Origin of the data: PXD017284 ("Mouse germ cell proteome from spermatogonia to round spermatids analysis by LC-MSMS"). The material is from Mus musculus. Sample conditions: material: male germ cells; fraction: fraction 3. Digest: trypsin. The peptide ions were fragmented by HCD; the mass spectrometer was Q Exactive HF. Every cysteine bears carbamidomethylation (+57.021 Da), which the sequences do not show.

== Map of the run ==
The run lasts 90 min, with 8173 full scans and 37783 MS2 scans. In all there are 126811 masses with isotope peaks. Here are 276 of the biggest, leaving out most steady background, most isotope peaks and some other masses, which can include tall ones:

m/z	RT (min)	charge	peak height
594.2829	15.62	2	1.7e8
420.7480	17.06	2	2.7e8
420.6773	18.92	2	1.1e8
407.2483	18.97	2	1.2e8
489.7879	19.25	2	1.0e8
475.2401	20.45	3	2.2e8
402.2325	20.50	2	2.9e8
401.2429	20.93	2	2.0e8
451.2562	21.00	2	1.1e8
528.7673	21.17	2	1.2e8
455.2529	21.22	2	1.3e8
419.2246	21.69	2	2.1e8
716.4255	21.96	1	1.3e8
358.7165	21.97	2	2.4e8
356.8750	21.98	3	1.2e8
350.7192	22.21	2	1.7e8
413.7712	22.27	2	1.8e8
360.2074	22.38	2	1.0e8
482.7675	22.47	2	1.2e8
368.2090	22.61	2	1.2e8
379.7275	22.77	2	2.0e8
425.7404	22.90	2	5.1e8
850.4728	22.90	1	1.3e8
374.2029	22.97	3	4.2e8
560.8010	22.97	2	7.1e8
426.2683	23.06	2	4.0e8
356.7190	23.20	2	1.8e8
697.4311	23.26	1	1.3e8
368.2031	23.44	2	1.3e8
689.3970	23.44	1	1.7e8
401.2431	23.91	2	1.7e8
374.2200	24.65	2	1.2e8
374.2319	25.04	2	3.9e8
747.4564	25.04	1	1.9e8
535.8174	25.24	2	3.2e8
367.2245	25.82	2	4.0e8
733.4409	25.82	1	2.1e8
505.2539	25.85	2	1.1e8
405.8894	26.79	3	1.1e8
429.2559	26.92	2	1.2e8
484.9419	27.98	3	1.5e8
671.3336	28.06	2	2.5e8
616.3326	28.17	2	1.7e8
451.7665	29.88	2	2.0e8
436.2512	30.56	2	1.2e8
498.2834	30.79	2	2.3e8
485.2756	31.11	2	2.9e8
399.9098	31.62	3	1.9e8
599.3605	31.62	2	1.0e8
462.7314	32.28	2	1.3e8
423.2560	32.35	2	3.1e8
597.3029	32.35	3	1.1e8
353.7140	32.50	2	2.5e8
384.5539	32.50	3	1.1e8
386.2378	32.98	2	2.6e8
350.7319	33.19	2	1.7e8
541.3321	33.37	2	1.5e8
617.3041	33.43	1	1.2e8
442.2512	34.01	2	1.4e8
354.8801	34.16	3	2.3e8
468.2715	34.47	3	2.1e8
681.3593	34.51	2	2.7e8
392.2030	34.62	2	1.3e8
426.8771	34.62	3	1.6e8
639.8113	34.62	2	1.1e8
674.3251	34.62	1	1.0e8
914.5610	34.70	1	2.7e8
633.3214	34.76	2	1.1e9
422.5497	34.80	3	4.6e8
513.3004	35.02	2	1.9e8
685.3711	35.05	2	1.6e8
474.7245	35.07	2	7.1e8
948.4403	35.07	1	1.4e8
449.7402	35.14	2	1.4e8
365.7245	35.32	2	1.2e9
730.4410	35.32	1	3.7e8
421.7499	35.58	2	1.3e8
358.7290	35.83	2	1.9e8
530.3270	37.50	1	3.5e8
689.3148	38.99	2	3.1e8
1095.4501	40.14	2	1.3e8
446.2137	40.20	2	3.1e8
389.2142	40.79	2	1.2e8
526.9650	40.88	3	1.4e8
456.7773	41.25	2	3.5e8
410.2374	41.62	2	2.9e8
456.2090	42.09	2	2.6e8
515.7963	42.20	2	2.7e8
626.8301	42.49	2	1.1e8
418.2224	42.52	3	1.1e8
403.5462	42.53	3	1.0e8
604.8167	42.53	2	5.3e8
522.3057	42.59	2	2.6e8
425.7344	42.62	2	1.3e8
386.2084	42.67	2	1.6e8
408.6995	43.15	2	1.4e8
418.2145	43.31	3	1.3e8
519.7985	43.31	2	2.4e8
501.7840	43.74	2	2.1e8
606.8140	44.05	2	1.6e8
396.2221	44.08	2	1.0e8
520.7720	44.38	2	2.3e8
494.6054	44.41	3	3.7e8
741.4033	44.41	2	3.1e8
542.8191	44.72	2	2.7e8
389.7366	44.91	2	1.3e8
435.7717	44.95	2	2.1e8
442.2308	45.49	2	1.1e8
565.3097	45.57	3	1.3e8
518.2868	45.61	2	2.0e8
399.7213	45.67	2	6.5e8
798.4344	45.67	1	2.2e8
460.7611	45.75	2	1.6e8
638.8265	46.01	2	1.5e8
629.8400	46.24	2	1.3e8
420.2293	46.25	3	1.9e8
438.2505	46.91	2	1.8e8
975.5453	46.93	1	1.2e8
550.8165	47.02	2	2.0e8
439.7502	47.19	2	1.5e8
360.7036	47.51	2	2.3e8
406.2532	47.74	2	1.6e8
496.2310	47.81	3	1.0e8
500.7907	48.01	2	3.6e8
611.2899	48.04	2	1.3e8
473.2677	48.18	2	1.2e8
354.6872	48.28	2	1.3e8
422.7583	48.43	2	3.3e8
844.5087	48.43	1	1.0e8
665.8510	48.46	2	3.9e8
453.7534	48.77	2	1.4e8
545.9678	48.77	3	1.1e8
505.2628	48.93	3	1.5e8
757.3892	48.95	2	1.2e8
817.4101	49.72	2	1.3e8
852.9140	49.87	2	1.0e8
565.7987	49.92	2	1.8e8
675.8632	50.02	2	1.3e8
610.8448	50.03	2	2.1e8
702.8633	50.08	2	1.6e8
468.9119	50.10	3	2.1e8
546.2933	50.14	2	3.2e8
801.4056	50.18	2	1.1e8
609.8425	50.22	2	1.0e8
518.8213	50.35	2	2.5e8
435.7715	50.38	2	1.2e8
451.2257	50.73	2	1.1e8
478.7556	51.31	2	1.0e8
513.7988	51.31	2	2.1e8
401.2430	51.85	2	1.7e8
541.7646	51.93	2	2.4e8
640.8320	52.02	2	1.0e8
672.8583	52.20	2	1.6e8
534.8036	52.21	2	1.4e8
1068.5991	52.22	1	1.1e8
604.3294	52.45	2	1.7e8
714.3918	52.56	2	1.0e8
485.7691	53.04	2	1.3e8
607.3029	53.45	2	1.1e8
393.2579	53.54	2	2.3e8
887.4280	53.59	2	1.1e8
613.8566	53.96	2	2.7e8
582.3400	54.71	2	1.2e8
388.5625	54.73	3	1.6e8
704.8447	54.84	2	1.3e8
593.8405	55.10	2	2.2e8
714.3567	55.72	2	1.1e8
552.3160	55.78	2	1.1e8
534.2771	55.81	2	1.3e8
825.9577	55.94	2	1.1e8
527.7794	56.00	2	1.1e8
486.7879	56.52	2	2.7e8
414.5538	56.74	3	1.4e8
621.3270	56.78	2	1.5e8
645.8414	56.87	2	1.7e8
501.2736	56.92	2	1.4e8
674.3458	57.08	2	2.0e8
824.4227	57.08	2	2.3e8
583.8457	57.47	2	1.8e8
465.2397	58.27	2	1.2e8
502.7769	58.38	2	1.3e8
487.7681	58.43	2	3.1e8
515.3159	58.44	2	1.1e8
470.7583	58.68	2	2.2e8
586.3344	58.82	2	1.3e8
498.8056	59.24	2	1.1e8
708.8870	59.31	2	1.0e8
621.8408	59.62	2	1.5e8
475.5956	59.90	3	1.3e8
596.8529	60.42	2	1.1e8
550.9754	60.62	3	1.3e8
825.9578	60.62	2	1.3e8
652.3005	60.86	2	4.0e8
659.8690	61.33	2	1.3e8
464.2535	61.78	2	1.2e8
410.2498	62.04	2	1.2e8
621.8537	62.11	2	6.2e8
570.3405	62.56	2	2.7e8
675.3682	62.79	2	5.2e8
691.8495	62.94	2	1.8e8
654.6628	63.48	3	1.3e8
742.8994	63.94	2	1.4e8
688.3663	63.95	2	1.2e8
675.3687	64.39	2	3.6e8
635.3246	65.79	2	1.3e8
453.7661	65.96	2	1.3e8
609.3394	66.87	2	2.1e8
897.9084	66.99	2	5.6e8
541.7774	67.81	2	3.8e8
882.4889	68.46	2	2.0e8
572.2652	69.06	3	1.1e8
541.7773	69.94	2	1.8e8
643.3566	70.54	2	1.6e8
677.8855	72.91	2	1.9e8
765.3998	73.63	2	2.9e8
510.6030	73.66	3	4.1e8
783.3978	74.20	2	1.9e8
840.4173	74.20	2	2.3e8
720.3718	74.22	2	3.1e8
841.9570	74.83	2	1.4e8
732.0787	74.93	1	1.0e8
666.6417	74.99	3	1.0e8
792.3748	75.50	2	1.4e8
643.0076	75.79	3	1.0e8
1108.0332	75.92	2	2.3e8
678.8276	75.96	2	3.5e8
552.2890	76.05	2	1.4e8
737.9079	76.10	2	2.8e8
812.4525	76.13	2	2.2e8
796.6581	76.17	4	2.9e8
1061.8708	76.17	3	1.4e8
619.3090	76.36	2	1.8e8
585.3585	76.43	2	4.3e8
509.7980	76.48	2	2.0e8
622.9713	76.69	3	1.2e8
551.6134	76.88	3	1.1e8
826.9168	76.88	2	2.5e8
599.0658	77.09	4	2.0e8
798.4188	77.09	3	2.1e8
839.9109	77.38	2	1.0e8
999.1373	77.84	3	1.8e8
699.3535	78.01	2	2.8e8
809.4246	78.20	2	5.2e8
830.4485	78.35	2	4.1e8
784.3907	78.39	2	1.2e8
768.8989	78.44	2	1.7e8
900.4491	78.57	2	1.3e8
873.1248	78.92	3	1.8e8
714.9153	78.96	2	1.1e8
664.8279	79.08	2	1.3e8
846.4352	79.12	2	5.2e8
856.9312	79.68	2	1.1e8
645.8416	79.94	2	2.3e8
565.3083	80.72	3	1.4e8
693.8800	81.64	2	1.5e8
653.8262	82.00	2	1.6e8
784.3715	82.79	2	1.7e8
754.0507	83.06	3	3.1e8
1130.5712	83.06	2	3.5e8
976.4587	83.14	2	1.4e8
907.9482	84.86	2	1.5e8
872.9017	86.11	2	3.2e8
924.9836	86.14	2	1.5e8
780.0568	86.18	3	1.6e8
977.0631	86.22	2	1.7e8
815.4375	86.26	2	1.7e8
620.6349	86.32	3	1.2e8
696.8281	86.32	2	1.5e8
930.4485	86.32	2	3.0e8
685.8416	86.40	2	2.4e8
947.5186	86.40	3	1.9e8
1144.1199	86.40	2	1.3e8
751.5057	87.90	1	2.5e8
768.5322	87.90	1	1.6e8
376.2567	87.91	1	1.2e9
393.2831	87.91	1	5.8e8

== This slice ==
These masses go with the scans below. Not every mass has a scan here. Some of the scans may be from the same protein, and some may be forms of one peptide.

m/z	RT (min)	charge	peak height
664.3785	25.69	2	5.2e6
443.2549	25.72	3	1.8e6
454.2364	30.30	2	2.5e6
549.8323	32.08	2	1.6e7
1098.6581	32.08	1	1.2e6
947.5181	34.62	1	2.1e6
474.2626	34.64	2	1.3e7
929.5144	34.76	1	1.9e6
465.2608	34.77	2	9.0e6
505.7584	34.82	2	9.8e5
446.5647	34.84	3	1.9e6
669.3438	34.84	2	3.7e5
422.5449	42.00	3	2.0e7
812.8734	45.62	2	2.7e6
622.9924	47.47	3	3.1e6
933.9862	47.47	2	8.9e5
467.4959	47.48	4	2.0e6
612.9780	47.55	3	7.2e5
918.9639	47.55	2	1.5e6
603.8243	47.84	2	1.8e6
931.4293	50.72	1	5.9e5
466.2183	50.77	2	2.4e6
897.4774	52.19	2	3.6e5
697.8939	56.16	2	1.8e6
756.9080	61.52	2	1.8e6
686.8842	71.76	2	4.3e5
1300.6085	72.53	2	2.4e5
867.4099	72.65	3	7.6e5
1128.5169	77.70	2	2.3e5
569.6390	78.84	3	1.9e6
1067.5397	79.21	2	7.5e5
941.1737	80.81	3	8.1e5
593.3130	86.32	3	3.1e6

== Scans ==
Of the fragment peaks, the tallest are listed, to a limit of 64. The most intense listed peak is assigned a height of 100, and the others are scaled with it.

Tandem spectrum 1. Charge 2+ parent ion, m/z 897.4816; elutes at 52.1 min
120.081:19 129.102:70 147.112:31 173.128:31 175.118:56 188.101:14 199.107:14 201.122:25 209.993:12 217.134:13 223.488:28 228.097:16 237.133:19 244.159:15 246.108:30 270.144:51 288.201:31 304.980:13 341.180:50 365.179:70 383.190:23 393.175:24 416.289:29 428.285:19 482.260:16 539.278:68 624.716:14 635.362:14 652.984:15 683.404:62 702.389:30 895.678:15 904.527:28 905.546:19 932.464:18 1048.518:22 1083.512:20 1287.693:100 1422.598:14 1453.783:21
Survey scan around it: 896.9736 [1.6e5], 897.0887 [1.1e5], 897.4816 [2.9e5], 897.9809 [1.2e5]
Possible identities:
1. TPAAPETSTAALPSAPALK, fairly confident
From: Homeobox protein cut-like 1 (Cux1, P53564)
Peak labels:
m/z 129.10: y1-H2O
m/z 147.11: y1
m/z 199.11: b2
m/z 270.14: b3
m/z 341.18: b4
m/z 428.29: y4
m/z 683.40: y7
m/z 1453.78: y15

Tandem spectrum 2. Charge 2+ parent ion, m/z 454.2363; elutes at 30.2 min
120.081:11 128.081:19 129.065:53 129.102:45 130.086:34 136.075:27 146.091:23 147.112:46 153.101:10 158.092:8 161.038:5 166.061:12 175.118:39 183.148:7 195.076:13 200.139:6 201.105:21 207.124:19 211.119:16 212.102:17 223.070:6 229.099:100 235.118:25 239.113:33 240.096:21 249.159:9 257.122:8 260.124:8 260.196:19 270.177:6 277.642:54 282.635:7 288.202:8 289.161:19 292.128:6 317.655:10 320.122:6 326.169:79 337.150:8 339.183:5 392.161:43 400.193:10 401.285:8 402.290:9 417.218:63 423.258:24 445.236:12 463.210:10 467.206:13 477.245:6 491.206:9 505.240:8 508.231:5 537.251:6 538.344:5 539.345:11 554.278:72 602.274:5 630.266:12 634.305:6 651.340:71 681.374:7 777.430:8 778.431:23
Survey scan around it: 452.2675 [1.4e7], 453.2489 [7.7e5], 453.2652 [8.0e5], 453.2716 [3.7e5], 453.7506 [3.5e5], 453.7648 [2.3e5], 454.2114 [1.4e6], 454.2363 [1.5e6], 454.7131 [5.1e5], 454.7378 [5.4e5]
Possible identities:
1. QQPMYLK, fairly confident
From: Protein KRI1 homolog (Kri1, F6WIU1)
Peak labels:
m/z 129.10: y1-H2O
m/z 130.09: y1-NH3
m/z 136.08: imm(Y)
m/z 147.11: y1
m/z 239.11: b2-H2O
m/z 240.10: b2-NH3
m/z 257.12: b2
m/z 260.20: y2
m/z 337.15: b3-NH3
m/z 423.26: y3
m/z 445.24: p-H2O²⁺
m/z 467.21: b4-H2O
m/z 630.27: b5-H2O

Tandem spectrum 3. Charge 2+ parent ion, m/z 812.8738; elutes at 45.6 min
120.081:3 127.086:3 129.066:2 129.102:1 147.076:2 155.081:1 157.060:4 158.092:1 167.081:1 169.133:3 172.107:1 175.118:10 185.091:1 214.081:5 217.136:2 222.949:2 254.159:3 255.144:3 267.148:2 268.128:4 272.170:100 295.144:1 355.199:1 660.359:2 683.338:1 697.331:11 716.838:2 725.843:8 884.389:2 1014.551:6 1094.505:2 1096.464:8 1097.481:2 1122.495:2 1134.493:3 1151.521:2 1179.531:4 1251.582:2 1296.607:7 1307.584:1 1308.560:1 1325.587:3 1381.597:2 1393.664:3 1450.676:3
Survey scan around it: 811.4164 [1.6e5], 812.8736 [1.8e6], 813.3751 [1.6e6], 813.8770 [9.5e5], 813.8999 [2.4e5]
Possible identities: no reliable match

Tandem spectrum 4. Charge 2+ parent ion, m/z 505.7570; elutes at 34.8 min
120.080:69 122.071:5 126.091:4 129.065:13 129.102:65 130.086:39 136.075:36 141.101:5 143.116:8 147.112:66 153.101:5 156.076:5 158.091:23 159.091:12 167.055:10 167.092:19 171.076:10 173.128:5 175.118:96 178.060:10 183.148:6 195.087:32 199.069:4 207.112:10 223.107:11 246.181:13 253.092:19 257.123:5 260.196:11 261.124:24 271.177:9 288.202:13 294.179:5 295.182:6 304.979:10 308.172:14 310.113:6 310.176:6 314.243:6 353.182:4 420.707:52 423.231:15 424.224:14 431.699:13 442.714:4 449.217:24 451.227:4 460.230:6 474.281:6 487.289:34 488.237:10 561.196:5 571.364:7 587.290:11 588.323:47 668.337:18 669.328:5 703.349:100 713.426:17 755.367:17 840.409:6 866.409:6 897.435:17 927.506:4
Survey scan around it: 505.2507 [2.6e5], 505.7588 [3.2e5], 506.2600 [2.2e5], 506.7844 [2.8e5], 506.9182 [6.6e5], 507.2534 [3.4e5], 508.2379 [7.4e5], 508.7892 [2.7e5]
Possible identities:
1. LGHN(deam)NWLR, confident
From: E3 ubiquitin-protein ligase UBR4 (Ubr4, A2AN08)
Peak labels:
m/z 143.12: a2
m/z 153.10: b2-H2O
m/z 158.09: y1-NH3
m/z 159.09: imm(W)
m/z 175.12: y1
m/z 271.18: y2-NH3
m/z 288.20: y2
m/z 308.17: b3
m/z 310.11: internal GHN(deam)
m/z 420.71: y6²⁺
m/z 449.22: y7²⁺
m/z 474.28: y3
m/z 588.32: y4
m/z 703.35: y5
m/z 840.41: y6
m/z 897.44: y7

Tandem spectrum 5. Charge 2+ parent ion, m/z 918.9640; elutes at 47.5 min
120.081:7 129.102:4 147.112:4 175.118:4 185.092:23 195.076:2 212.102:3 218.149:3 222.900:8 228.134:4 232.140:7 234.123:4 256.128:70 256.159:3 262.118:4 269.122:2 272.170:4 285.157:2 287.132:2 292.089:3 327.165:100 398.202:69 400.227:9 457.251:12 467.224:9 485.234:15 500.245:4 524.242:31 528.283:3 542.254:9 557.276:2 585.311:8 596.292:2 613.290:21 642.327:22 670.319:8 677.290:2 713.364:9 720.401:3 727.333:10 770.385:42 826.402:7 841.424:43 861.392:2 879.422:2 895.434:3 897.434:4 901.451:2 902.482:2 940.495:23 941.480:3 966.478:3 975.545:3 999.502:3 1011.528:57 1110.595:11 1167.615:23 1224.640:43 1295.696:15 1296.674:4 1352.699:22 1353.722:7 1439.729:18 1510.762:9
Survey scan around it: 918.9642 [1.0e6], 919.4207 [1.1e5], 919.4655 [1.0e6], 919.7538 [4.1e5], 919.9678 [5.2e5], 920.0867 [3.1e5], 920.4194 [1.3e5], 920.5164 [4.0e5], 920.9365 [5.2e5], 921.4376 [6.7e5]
Possible identities:
1. (ac)-AAAAASGAGGVAVAGAGGAGPAGR, confident
From: Serine/threonine-protein kinase SIK3 (Sik3, Q6P4S6)
Peak labels:
m/z 175.12: y1
m/z 185.09: b2
m/z 228.13: a3
m/z 232.14: y2
m/z 256.13: b3
m/z 285.16: internal AAAA
m/z 287.13: internal AASG
m/z 327.17: b4
m/z 398.20: b5
m/z 400.23: y4
m/z 457.25: y5
m/z 467.22: b6-H2O
m/z 485.23: b6
m/z 524.24: b7-H2O
m/z 528.28: y6
m/z 542.25: b7
m/z 585.31: y7
m/z 613.29: b8
m/z 642.33: y8
m/z 670.32: b9
m/z 713.36: y9
m/z 727.33: b10
m/z 770.39: y10
m/z 826.40: b11
m/z 841.42: y11
m/z 879.42: b12-H2O
m/z 897.43: b12
m/z 940.50: y12
m/z 1011.53: y13
m/z 1110.60: y14
m/z 1167.62: y15
m/z 1224.64: y16
m/z 1352.70: y18
m/z 1439.73: y19
m/z 1510.76: y20

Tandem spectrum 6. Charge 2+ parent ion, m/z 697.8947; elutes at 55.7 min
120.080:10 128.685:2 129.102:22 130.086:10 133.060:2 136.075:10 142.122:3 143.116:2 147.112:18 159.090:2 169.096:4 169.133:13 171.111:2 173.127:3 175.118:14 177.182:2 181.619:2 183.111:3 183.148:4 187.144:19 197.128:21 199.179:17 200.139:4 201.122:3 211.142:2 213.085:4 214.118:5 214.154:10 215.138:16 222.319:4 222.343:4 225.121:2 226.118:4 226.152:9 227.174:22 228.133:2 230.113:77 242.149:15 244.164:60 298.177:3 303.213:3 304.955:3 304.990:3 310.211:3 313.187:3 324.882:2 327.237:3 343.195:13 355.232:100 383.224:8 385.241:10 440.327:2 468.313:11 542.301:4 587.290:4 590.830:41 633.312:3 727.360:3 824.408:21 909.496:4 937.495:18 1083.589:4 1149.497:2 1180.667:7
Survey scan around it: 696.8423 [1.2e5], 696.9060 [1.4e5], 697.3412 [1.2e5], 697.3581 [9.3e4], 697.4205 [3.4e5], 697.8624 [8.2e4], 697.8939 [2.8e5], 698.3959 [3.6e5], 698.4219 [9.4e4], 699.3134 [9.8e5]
Possible identities:
1. LTPPAGISTAEIPK, fairly confident
From: PR domain zinc finger protein 2 (Prdm2, A2A7B5)
Peak labels:
m/z 129.10: y1-H2O
m/z 130.09: y1-NH3
m/z 147.11: y1
m/z 187.14: a2
m/z 197.13: b2-H2O
m/z 215.14: b2
m/z 226.12: internal PAG
m/z 226.15: y2-H2O
m/z 242.15: internal AGI
m/z 244.16: y2
m/z 542.30: y11²⁺
m/z 590.83: y12²⁺
m/z 909.50: b10
m/z 1083.59: y11
m/z 1180.67: y12

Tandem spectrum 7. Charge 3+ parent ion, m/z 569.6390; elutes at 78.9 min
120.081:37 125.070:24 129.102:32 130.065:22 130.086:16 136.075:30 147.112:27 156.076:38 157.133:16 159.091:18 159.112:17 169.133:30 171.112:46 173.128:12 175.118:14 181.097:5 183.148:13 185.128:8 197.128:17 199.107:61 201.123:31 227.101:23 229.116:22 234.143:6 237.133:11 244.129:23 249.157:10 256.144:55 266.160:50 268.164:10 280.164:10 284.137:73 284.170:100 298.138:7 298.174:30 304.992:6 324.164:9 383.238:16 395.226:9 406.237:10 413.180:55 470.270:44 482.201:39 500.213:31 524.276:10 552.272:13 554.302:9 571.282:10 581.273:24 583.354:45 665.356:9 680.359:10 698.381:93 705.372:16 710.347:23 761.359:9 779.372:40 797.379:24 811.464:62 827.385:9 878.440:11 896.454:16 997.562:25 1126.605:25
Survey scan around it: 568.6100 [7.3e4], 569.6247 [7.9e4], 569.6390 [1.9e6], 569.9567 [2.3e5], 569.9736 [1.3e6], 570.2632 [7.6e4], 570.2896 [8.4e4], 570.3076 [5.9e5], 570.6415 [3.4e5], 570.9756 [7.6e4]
Possible identities:
1. TPVPWESVLDLSVHK, confident
From: PR domain zinc finger protein 2 (Prdm2, A2A7B5)
Peak labels:
m/z 129.10: y1-H2O
m/z 130.09: y1-NH3
m/z 147.11: y1
m/z 159.09: imm(W)
m/z 169.13: internal PV-CO
m/z 171.11: a2
m/z 173.13: internal LS-CO
m/z 181.10: b2-H2O
m/z 197.13: internal PV
m/z 199.11: b2
m/z 201.12: internal LS
m/z 229.12: internal LD
m/z 237.13: internal VH
m/z 256.14: internal PW-CO
m/z 266.16: y2-H2O
m/z 280.16: b3-H2O
m/z 284.14: internal PW
m/z 284.17: y2
m/z 298.17: b3
m/z 324.16: internal SVH
m/z 383.24: y3
m/z 395.23: b4
m/z 406.24: y7²⁺
m/z 413.18: internal PWE
m/z 470.27: y4
m/z 500.21: internal PWES
m/z 583.35: y5
m/z 698.38: y6
m/z 705.37: y12²⁺
m/z 710.35: b6
m/z 779.37: b7-H2O
m/z 797.38: b7
m/z 811.46: y7
m/z 878.44: b8-H2O
m/z 896.45: b8
m/z 997.56: y9
m/z 1126.61: y10

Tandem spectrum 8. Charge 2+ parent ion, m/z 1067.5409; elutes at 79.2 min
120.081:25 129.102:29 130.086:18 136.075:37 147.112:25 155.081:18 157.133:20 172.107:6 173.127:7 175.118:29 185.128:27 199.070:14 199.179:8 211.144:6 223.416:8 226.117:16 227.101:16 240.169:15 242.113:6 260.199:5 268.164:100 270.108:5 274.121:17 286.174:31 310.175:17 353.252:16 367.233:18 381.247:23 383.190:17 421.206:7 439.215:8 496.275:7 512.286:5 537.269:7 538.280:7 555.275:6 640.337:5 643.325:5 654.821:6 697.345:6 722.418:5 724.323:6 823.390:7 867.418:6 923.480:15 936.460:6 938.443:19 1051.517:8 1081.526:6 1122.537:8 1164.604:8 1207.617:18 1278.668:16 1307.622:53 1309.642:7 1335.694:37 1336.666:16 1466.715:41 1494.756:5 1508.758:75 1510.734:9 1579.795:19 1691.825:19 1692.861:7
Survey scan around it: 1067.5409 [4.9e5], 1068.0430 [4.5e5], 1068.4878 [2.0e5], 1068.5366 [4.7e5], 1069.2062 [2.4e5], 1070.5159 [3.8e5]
Possible identities:
1. DTAPGLIMGAGNLGSQLVEYK, confident
From: VPS10 domain-containing receptor SorCS2 (Sorcs2, Q9EPR5)
Peak labels:
m/z 129.10: y1-H2O
m/z 130.09: y1-NH3
m/z 136.08: imm(Y)
m/z 147.11: y1
m/z 199.07: b2-H2O
m/z 226.12: internal APG
m/z 268.16: internal PGL
m/z 270.11: b3-H2O
m/z 310.18: y2
m/z 381.25: internal PGLI
m/z 421.21: y3-H2O
m/z 439.22: y3
m/z 512.29: internal PGLIM
m/z 537.27: b6-H2O
m/z 538.28: y4
m/z 555.28: b6
m/z 923.48: y8
m/z 1207.62: y11
m/z 1278.67: y12
m/z 1335.69: y13
m/z 1466.72: y14
m/z 1579.80: y15

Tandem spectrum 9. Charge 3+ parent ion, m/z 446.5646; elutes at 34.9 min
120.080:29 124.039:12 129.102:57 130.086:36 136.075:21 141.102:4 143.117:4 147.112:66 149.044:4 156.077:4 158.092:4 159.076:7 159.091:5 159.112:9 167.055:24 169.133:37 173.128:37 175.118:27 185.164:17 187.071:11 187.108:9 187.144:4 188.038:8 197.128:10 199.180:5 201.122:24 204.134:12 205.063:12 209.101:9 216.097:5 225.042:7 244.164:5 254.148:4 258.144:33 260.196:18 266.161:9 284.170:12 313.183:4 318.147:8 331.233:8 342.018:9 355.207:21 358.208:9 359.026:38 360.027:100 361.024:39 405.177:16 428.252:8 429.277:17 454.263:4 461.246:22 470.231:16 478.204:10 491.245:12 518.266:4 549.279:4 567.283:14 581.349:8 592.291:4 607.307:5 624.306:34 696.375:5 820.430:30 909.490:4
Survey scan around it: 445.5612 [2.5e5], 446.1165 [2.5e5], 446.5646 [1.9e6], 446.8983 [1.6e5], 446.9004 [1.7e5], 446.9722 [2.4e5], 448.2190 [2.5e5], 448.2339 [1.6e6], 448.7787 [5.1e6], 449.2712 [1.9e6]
Possible identities:
1. ISLGM(ox)PVGPN(deam)AHK, confident
From: Splicing factor 3B subunit 2 (Sf3b2, Q3UJB0)
Peak labels:
m/z 129.10: y1-H2O
m/z 130.09: y1-NH3
m/z 147.11: y1
m/z 173.13: a2
m/z 201.12: b2
m/z 254.15: internal PVG
m/z 258.14: internal SLG
m/z 266.16: y2-H2O
m/z 284.17: y2
m/z 318.15: internal LGM(ox)
m/z 355.21: y3
m/z 405.18: internal SLGM(ox)
m/z 454.26: b5-CH4SO
m/z 470.23: y4
m/z 518.27: b5
m/z 567.28: y5
m/z 624.31: y6
m/z 696.38: b7-H2O
m/z 820.43: y8

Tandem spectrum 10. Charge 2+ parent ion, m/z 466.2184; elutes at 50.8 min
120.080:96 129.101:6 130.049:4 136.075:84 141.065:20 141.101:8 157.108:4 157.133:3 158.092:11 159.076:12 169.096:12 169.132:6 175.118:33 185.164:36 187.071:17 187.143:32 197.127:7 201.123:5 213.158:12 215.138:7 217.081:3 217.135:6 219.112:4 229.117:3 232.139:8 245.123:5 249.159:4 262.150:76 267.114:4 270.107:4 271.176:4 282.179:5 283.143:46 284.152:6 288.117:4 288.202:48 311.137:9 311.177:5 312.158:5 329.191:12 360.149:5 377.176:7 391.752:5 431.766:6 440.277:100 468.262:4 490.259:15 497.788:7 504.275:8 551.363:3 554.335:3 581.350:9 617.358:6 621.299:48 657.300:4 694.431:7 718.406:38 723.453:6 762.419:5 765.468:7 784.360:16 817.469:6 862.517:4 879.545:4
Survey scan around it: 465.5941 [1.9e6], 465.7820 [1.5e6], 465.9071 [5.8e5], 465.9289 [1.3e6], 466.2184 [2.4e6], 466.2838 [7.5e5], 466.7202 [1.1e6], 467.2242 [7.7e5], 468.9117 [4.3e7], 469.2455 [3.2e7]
Possible identities:
1. FYMLDSR, confident
From: Kelch domain-containing protein 2 (Klhdc2, Q4G5Y1)
Peak labels:
m/z 120.08: imm(F)
m/z 136.08: imm(Y)
m/z 157.11: y1-H2O
m/z 158.09: y1-NH3
m/z 175.12: y1
m/z 201.12: internal LD-CO
m/z 229.12: internal LD
m/z 245.12: y2-NH3
m/z 262.15: y2
m/z 283.14: a2
m/z 311.14: b2
m/z 360.15: y3-NH3
m/z 377.18: y3
m/z 490.26: y4
m/z 621.30: y5
m/z 784.36: y6

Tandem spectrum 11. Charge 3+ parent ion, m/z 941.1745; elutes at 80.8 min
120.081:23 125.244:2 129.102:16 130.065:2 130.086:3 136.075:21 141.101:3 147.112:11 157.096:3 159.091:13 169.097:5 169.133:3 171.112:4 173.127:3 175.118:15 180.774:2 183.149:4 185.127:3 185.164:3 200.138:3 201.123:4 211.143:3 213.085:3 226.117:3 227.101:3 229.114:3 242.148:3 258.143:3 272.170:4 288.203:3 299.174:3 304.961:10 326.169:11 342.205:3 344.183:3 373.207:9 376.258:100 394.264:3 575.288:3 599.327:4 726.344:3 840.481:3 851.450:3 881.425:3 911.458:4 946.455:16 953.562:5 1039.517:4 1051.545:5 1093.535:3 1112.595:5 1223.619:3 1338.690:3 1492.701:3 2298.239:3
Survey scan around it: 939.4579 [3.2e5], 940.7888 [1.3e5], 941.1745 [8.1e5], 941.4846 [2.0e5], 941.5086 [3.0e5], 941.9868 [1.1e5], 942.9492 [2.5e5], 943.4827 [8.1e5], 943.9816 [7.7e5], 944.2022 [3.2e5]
Possible identities: unassigned

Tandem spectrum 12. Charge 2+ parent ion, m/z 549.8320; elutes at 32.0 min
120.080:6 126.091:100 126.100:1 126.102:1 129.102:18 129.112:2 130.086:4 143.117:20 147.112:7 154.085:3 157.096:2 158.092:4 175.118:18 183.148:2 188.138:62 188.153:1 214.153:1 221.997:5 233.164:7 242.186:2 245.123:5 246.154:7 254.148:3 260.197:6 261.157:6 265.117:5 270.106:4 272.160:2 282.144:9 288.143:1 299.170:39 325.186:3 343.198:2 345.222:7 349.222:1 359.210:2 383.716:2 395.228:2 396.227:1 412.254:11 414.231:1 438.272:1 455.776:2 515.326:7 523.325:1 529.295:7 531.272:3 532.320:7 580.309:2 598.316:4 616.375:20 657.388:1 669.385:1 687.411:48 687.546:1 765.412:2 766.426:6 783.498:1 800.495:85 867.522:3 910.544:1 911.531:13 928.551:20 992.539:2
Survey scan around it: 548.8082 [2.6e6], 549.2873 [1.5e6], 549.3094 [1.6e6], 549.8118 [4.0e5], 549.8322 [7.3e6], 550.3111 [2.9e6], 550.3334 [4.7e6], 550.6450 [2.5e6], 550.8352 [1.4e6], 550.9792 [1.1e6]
Possible identities:
1. GLQILGQTLR, fairly confident
From: Potassium voltage-gated channel subfamily A member 7 (Kcna7, Q17ST2)
Peak labels:
m/z 129.11: imm(R)
m/z 143.12: a2
m/z 158.09: y1-NH3
m/z 175.12: y1
m/z 282.14: b3-NH3
m/z 299.17: b3
m/z 325.19: internal QTL-H2O
m/z 343.20: internal QTL
m/z 395.23: b4-NH3
m/z 412.25: b4
m/z 455.78: y8-H2O²⁺
m/z 687.41: y6
m/z 800.50: y7
m/z 910.54: y8-H2O
m/z 911.53: y8-NH3
m/z 928.55: y8

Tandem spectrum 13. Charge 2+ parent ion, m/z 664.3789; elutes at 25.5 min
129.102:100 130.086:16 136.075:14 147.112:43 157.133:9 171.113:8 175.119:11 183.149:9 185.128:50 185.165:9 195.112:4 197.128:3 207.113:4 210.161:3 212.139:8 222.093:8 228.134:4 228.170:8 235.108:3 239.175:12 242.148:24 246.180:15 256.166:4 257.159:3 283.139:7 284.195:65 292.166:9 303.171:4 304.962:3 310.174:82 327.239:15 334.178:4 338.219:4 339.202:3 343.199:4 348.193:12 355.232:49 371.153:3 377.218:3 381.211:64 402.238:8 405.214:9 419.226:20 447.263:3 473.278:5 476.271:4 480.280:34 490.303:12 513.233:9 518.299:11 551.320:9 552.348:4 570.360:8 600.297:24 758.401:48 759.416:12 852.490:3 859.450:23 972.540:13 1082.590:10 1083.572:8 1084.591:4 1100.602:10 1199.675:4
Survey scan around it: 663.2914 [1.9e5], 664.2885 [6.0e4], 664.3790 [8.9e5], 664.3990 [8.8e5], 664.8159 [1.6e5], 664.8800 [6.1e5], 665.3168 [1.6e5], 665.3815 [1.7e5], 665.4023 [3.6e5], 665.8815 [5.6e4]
Possible identities:
1. KVQLTPGQTEVK, confident
From: E3 ubiquitin-protein ligase UBR4 (Ubr4, A2AN08)
Peak labels:
m/z 129.10: y1-H2O
m/z 130.09: y1-NH3
m/z 147.11: y1
m/z 210.16: b2-H2O
m/z 228.17: b2
m/z 246.18: y2
m/z 283.14: internal PGQ
m/z 338.22: b3-H2O
m/z 339.20: b3-NH3
m/z 343.20: internal QLT
m/z 476.27: y4
m/z 513.23: internal PGQTE
m/z 552.35: b5-H2O
m/z 570.36: b5
m/z 758.40: y7
m/z 852.49: b8
m/z 859.45: y8
m/z 972.54: y9
m/z 1082.59: b10
m/z 1083.57: y10-NH3
m/z 1100.60: y10
m/z 1199.68: y11

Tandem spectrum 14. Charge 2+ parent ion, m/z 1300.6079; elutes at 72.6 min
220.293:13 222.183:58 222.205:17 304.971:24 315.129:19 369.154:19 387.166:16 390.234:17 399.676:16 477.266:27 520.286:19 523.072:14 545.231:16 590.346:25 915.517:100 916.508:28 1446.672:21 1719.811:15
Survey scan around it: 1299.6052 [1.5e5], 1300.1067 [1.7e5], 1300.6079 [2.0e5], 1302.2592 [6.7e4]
Possible identities:
1. EWAASSTFSSVCNQQPLDLSSGVK at M+2, leaning
2. EWAASSTFSSVCN(deam)QQPLDLSSGVK at M+1, doubtful
A deamidated peptide is hard to tell from a heavier isotope of the unmodified one.
From: PR domain zinc finger protein 2 (Prdm2, A2A7B5), if the peptide is right
Peak labels, taking the likeliest candidate:
m/z 369.15: b3-H2O
m/z 387.17: b3
m/z 390.23: y4
m/z 477.27: y5
m/z 545.23: b5
m/z 590.35: y6
m/z 915.52: y9

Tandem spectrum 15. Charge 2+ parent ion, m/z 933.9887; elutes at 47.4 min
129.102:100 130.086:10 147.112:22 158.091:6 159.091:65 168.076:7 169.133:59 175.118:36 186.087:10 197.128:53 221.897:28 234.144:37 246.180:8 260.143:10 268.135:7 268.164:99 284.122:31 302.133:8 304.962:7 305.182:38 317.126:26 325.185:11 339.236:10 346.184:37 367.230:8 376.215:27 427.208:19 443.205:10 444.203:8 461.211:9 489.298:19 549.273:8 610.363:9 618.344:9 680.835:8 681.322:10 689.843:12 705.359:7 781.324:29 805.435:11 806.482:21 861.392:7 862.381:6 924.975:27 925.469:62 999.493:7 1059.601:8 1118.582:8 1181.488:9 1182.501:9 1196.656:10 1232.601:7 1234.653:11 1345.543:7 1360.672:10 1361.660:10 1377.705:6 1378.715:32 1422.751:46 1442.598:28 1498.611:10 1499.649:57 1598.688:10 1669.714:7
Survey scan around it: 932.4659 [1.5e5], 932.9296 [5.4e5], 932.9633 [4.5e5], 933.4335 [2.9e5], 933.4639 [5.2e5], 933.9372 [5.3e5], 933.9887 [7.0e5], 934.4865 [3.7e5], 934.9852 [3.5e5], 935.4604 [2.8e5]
Possible identities:
1. QGMKPEHAGSLIELAASK, confident
From: E3 ubiquitin-protein ligase UBR4 (Ubr4, A2AN08)
Peak labels:
m/z 129.10: y1-H2O
m/z 130.09: y1-NH3
m/z 147.11: y1
m/z 158.09: a2
m/z 168.08: b2-H2O
m/z 186.09: b2
m/z 234.14: y2
m/z 305.18: y3
m/z 317.13: b3
m/z 376.22: y4
m/z 427.21: b4-H2O
m/z 489.30: y5
m/z 618.34: y6
m/z 680.84: b13-H2O²⁺
m/z 681.32: b13-NH3²⁺
m/z 689.84: b13²⁺
m/z 861.39: b8-H2O
m/z 862.38: b8-NH3
m/z 924.98: p-H2O²⁺
m/z 925.47: p-NH3²⁺
m/z 1059.60: y11
m/z 1196.66: y12
m/z 1232.60: b12-NH3
m/z 1360.67: b13-H2O
m/z 1422.75: y14

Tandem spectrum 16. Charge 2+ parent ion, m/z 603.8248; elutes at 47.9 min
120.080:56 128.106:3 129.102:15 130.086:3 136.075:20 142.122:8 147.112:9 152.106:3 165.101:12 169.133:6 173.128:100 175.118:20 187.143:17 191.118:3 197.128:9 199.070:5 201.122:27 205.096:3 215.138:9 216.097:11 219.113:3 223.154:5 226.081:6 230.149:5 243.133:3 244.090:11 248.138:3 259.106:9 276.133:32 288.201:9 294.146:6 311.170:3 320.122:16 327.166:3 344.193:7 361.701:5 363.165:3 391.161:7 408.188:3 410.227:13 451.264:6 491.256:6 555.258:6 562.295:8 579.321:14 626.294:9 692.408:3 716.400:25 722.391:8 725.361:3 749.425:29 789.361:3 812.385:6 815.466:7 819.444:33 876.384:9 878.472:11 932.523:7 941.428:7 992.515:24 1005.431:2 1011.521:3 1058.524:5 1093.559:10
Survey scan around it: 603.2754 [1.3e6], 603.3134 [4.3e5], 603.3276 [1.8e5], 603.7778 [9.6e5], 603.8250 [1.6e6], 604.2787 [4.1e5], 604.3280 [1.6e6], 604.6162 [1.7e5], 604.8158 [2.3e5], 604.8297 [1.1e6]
Possible identities: none found

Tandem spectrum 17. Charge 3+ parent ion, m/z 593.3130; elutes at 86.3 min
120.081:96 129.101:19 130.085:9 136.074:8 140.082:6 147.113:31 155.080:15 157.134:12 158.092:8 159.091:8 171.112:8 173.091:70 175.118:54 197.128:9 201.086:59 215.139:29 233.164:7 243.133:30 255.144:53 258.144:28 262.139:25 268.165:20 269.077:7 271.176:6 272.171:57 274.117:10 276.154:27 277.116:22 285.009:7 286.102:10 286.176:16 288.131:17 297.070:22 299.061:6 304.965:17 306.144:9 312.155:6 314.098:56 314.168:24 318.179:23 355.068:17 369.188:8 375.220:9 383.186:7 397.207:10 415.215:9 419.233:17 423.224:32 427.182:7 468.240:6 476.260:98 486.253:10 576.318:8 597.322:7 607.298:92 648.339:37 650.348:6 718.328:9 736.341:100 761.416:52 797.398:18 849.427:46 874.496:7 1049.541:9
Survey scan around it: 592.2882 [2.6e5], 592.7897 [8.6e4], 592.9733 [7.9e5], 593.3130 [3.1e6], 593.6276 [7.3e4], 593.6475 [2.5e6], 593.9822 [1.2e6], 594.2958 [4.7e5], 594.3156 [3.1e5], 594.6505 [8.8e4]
Possible identities:
1. AELTALESLIEMGFPR at M+1, fairly confident
From: UBX domain-containing protein 1 (Ubxn1, Q922Y1)
Peak labels:
m/z 120.08: imm(F)
m/z 158.09: y1-NH3
m/z 173.09: a2
m/z 175.12: y1
m/z 197.13: internal LT-H2O
m/z 201.09: b2
m/z 215.14: internal LT
m/z 243.13: internal EL
m/z 255.14: y2-NH3
m/z 272.17: y2
m/z 286.18: a3
m/z 314.17: b3
m/z 397.21: b4-H2O
m/z 415.22: b4
m/z 419.23: y3
m/z 468.24: b5-H2O
m/z 476.26: y4
m/z 486.25: b5
m/z 607.30: y5
m/z 718.33: y6-H2O
m/z 736.34: y6
m/z 797.40: b8-H2O
m/z 849.43: y7
m/z 1049.54: y9

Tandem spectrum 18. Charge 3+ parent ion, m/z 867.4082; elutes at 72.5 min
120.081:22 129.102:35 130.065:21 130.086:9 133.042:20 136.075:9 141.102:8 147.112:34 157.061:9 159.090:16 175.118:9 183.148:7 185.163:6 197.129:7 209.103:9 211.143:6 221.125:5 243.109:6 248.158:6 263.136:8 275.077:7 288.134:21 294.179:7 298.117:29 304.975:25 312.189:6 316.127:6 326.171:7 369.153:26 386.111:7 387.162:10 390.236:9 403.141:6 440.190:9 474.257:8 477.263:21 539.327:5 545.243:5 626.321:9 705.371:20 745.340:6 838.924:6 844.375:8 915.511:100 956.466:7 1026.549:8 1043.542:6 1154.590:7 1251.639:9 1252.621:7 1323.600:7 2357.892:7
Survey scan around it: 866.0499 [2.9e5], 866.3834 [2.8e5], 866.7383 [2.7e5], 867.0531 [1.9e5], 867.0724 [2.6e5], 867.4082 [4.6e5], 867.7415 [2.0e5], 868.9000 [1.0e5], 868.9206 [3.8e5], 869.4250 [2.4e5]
Possible identities:
1. EWAASSTFSSVCNQQPLDLSSGVK at M+2, fairly confident
From: PR domain zinc finger protein 2 (Prdm2, A2A7B5)
Peak labels:
m/z 120.08: imm(F)
m/z 129.10: y1-H2O
m/z 130.09: y1-NH3
m/z 133.04: imm(C(cam))
m/z 147.11: y1
m/z 159.09: imm(W)
m/z 183.15: internal PL-CO
m/z 211.14: internal PL
m/z 243.11: internal NQ
m/z 275.08: internal CN
m/z 288.13: a2
m/z 298.12: b2-H2O
m/z 316.13: b2
m/z 326.17: internal PLD
m/z 369.15: b3-H2O
m/z 387.16: b3
m/z 390.24: y4
m/z 440.19: b4-H2O
m/z 477.26: y5
m/z 545.24: b5
m/z 705.37: y7
m/z 915.51: y9
m/z 1026.55: y10-NH3
m/z 1154.59: y11-NH3

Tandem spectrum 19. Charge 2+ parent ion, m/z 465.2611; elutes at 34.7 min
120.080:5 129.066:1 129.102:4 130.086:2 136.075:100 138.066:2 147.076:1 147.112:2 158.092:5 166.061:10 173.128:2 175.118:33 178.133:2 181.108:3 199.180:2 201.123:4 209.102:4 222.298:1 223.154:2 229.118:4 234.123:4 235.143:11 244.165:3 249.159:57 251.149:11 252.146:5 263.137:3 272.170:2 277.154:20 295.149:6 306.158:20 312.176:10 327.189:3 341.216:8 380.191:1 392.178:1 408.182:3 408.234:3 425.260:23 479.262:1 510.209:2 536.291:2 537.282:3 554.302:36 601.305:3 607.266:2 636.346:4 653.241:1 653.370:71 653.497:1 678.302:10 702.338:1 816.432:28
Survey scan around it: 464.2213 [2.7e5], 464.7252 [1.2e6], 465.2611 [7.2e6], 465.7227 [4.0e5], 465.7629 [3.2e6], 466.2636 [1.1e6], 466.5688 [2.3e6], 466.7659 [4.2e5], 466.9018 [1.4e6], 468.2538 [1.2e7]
Possible identities:
1. LYVELHR, confident
From: UBX domain-containing protein 1 (Ubxn1, Q922Y1)
Peak labels:
m/z 136.08: imm(Y)
m/z 158.09: y1-NH3
m/z 175.12: y1
m/z 201.12: internal VE-CO
m/z 223.15: internal LH-CO
m/z 229.12: internal VE
m/z 235.14: internal YV-CO
m/z 249.16: a2
m/z 251.15: internal LH
m/z 263.14: internal YV
m/z 277.15: b2
m/z 295.15: y2-NH3
m/z 312.18: y2
m/z 327.19: y5²⁺
m/z 380.19: internal ELH
m/z 392.18: internal YVE
m/z 408.23: y3-NH3
m/z 425.26: y3
m/z 479.26: internal VELH
m/z 536.29: y4-H2O
m/z 554.30: y4
m/z 636.35: y5-NH3
m/z 653.37: y5
m/z 816.43: y6

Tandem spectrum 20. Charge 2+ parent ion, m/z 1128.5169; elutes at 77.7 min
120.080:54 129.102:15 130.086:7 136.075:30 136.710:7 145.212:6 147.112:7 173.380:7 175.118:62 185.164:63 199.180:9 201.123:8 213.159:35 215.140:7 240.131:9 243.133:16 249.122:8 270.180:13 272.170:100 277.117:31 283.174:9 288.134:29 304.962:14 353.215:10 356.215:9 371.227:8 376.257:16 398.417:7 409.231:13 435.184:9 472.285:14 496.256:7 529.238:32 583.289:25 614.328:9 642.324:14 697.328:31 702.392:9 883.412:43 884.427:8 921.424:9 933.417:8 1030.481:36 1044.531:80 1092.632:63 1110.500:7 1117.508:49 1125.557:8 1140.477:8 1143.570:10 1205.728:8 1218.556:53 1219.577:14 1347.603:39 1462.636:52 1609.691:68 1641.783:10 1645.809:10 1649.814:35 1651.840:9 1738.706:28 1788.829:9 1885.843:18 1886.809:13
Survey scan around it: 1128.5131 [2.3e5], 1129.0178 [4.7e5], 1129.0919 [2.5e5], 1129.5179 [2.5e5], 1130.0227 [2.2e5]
Possible identities:
1. VLGTFEFDETSFWNSSHPR, confident
From: Kelch domain-containing protein 2 (Klhdc2, Q4G5Y1)
Peak labels:
m/z 120.08: imm(F)
m/z 175.12: y1
m/z 185.16: a2
m/z 213.16: b2
m/z 249.12: internal TF
m/z 270.18: b3
m/z 272.17: y2
m/z 277.12: internal FE
m/z 353.22: b4-H2O
m/z 371.23: b4
m/z 409.23: y3
m/z 435.18: internal GTFE
m/z 496.26: y4
m/z 583.29: y5
m/z 697.33: y6
m/z 883.41: y7
m/z 1030.48: y8
m/z 1117.51: y9
m/z 1218.56: y10
m/z 1347.60: y11
m/z 1462.64: y12
m/z 1609.69: y13

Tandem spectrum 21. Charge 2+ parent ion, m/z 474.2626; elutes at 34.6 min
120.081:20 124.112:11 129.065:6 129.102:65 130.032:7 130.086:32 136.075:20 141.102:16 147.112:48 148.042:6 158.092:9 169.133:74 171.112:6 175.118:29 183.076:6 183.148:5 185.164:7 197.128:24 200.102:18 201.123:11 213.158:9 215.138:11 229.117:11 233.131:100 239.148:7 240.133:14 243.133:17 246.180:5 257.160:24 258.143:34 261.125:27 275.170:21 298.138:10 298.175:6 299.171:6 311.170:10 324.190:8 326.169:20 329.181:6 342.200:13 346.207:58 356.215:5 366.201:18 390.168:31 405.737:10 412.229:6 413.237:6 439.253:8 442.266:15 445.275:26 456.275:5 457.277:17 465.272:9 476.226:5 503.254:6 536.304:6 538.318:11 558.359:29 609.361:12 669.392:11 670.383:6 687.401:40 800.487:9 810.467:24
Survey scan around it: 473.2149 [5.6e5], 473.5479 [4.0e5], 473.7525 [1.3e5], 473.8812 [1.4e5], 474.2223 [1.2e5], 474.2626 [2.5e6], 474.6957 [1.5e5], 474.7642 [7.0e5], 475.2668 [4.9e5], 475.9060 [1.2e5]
Possible identities:
1. M(ox)LELVAQK, confident
From: UBX domain-containing protein 1 (Ubxn1, Q922Y1)
Peak labels:
m/z 129.10: y1-H2O
m/z 130.09: y1-NH3
m/z 147.11: y1
m/z 171.11: internal VA
m/z 185.16: internal LV-CO
m/z 197.13: b2-CH4SO
m/z 200.10: internal AQ
m/z 213.16: internal LV
m/z 215.14: internal LE-CO
m/z 233.13: a2
m/z 243.13: internal LE
m/z 257.16: y2-H2O
m/z 258.14: y2-NH3
m/z 261.13: b2
m/z 275.17: y2
m/z 299.17: internal VAQ
m/z 324.19: internal ELV-H2O
m/z 326.17: b3-CH4SO
m/z 329.18: y3-NH3
m/z 342.20: internal ELV
m/z 346.21: y3
m/z 356.22: internal LEL
m/z 390.17: b3
m/z 413.24: internal ELVA
m/z 439.25: b4-CH4SO
m/z 442.27: p-CH4SO²⁺
m/z 445.28: y4
m/z 503.25: b4
m/z 538.32: b5-CH4SO
m/z 558.36: y5
m/z 609.36: b6-CH4SO
m/z 669.39: y6-H2O
m/z 687.40: y6
m/z 800.49: y7

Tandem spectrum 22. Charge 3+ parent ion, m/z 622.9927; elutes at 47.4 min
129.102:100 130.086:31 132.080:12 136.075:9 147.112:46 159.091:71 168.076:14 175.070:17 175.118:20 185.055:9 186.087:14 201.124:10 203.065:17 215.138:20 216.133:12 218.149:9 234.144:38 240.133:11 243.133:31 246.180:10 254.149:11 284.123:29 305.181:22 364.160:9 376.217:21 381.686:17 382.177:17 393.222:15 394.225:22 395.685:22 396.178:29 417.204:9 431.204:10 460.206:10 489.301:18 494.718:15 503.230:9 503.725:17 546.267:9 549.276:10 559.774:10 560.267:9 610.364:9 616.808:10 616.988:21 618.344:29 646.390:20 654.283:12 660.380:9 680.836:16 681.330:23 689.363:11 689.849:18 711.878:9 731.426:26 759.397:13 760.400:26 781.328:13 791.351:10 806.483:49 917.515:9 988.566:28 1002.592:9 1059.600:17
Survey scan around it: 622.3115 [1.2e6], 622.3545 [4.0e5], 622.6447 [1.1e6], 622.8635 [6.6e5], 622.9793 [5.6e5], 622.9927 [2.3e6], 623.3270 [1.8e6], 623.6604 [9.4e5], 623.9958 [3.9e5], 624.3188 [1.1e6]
The same neutral mass as scan 15, at another charge and at about the same time. Shared peaks include that scan's b2, y1, y2, y3, y4, y5, y6 and y11.
Possible identities:
1. QGMKPEHAGSLIELAASK, confident
From: E3 ubiquitin-protein ligase UBR4 (Ubr4, A2AN08)
Peak labels:
m/z 129.10: y1-H2O
m/z 130.09: y1-NH3
m/z 147.11: y1
m/z 168.08: b2-H2O
m/z 186.09: b2
m/z 201.12: internal SL
m/z 215.14: internal IE-CO
m/z 216.13: y2-H2O
m/z 234.14: y2
m/z 243.13: internal IE
m/z 305.18: y3
m/z 364.16: internal PEH
m/z 376.22: y4
m/z 395.69: b7-H2O²⁺
m/z 396.18: b7-NH3²⁺
m/z 431.20: b8-H2O²⁺
m/z 460.21: b9-NH3²⁺
m/z 489.30: y5
m/z 503.23: b10-H2O²⁺
m/z 503.73: b10-NH3²⁺
m/z 559.77: b11-H2O²⁺
m/z 560.27: b11-NH3²⁺
m/z 616.81: b12-NH3²⁺
m/z 616.99: p-H2O³⁺
m/z 618.34: y6
m/z 654.28: b6-NH3
m/z 680.84: b13-H2O²⁺
m/z 681.33: b13-NH3²⁺
m/z 711.88: y14²⁺
m/z 731.43: y7
m/z 791.35: b7-NH3
m/z 988.57: y10
m/z 1059.60: y11

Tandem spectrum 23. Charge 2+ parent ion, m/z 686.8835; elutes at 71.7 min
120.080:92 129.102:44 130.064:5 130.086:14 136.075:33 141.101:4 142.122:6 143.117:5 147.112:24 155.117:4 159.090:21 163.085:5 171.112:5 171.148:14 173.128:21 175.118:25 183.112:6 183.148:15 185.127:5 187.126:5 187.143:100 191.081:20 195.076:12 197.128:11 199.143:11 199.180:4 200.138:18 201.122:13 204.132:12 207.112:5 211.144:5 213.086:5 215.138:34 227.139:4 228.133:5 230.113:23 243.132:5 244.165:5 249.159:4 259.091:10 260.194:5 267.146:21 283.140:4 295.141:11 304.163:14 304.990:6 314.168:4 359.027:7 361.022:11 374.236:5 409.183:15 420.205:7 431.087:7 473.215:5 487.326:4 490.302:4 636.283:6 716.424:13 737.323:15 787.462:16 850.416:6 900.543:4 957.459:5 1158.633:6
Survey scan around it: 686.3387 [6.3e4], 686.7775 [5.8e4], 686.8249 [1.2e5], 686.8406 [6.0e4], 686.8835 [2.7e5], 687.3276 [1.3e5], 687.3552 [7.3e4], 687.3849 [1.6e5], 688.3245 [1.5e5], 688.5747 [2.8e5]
Possible identities:
1. TIEELATQLNLK, confident
From: Homeobox protein cut-like 1 (Cux1, P53564)
Peak labels:
m/z 129.10: y1-H2O
m/z 130.09: y1-NH3
m/z 147.11: y1
m/z 187.14: a2
m/z 197.13: b2-H2O
m/z 215.14: b2
m/z 260.19: y2
m/z 314.17: internal ELA
m/z 374.24: y3
m/z 473.22: b4
m/z 487.33: y4
m/z 716.42: y6
m/z 787.46: y7
m/z 900.54: y8
m/z 1158.63: y10

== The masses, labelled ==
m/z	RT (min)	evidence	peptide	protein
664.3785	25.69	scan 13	KVQLTPGQTEVK	Ubr4
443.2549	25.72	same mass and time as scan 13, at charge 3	KVQLTPGQTEVK	Ubr4
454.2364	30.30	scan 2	QQPMYLK	Kri1
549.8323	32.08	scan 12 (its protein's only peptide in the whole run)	GLQILGQTLR	Kcna7 (rests on one peptide)
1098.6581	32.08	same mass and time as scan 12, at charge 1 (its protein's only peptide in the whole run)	GLQILGQTLR	Kcna7 (rests on one peptide)
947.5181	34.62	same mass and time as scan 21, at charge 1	M(ox)LELVAQK	Ubxn1
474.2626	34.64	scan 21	M(ox)LELVAQK	Ubxn1
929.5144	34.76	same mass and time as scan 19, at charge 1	LYVELHR	Ubxn1
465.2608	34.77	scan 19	LYVELHR	Ubxn1
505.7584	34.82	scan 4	LGHN(deam)NWLR	Ubr4
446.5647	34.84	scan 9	ISLGM(ox)PVGPN(deam)AHK	Sf3b2
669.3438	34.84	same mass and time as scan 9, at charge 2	ISLGM(ox)PVGPN(deam)AHK	Sf3b2
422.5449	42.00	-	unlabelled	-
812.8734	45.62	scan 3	unlabelled	-
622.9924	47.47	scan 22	QGMKPEHAGSLIELAASK	Ubr4
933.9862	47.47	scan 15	QGMKPEHAGSLIELAASK	Ubr4
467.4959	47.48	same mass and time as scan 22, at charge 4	QGMKPEHAGSLIELAASK	Ubr4
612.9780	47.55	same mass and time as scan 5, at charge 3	(ac)-AAAAASGAGGVAVAGAGGAGPAGR	Sik3
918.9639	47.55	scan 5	(ac)-AAAAASGAGGVAVAGAGGAGPAGR	Sik3
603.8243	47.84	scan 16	unlabelled	-
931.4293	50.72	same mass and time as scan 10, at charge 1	FYMLDSR	Klhdc2
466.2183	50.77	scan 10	FYMLDSR	Klhdc2
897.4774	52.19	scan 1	TPAAPETSTAALPSAPALK	Cux1
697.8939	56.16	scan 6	LTPPAGISTAEIPK	Prdm2
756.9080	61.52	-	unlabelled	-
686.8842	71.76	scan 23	TIEELATQLNLK	Cux1
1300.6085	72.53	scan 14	EWAASSTFSSVCNQQPLDLSSGVK at M+2 (uncertain)	Prdm2, if the peptide is right
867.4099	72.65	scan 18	EWAASSTFSSVCNQQPLDLSSGVK at M+2	Prdm2
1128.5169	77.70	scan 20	VLGTFEFDETSFWNSSHPR	Klhdc2
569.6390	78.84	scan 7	TPVPWESVLDLSVHK	Prdm2
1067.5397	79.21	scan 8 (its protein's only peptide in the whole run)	DTAPGLIMGAGNLGSQLVEYK	Sorcs2 (rests on one peptide)
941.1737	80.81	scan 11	unlabelled	-
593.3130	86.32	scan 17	AELTALESLIEMGFPR at M+1	Ubxn1

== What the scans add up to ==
- Scans 1 and 23: 2 peptides of Homeobox protein cut-like 1 (Cux1, P53564). These scans cover residues 765-783 and 1268-1279 of its 1515 residues.
- Scans 4, 13, 15 and 22: 3 peptides of E3 ubiquitin-protein ligase UBR4 (Ubr4, A2AN08). These scans cover residues 1061-1078, 3614-3625 and 4120-4127 of its 5180 residues.
- Scans 6, 7 and 18: 3 peptides of PR domain zinc finger protein 2 (Prdm2, A2A7B5). These scans cover residues 696-709, 804-827 and 836-850 of its 1709 residues. Scan 14 may belong here too.
- Scans 10 and 20: 2 peptides of Kelch domain-containing protein 2 (Klhdc2, Q4G5Y1). These scans cover residues 118-124 and 171-189 of its 406 residues.
- Scans 17, 19 and 21: 3 peptides of UBX domain-containing protein 1 (Ubxn1, Q922Y1). These scans cover residues 2-17, 98-105 and 241-247 of its 297 residues.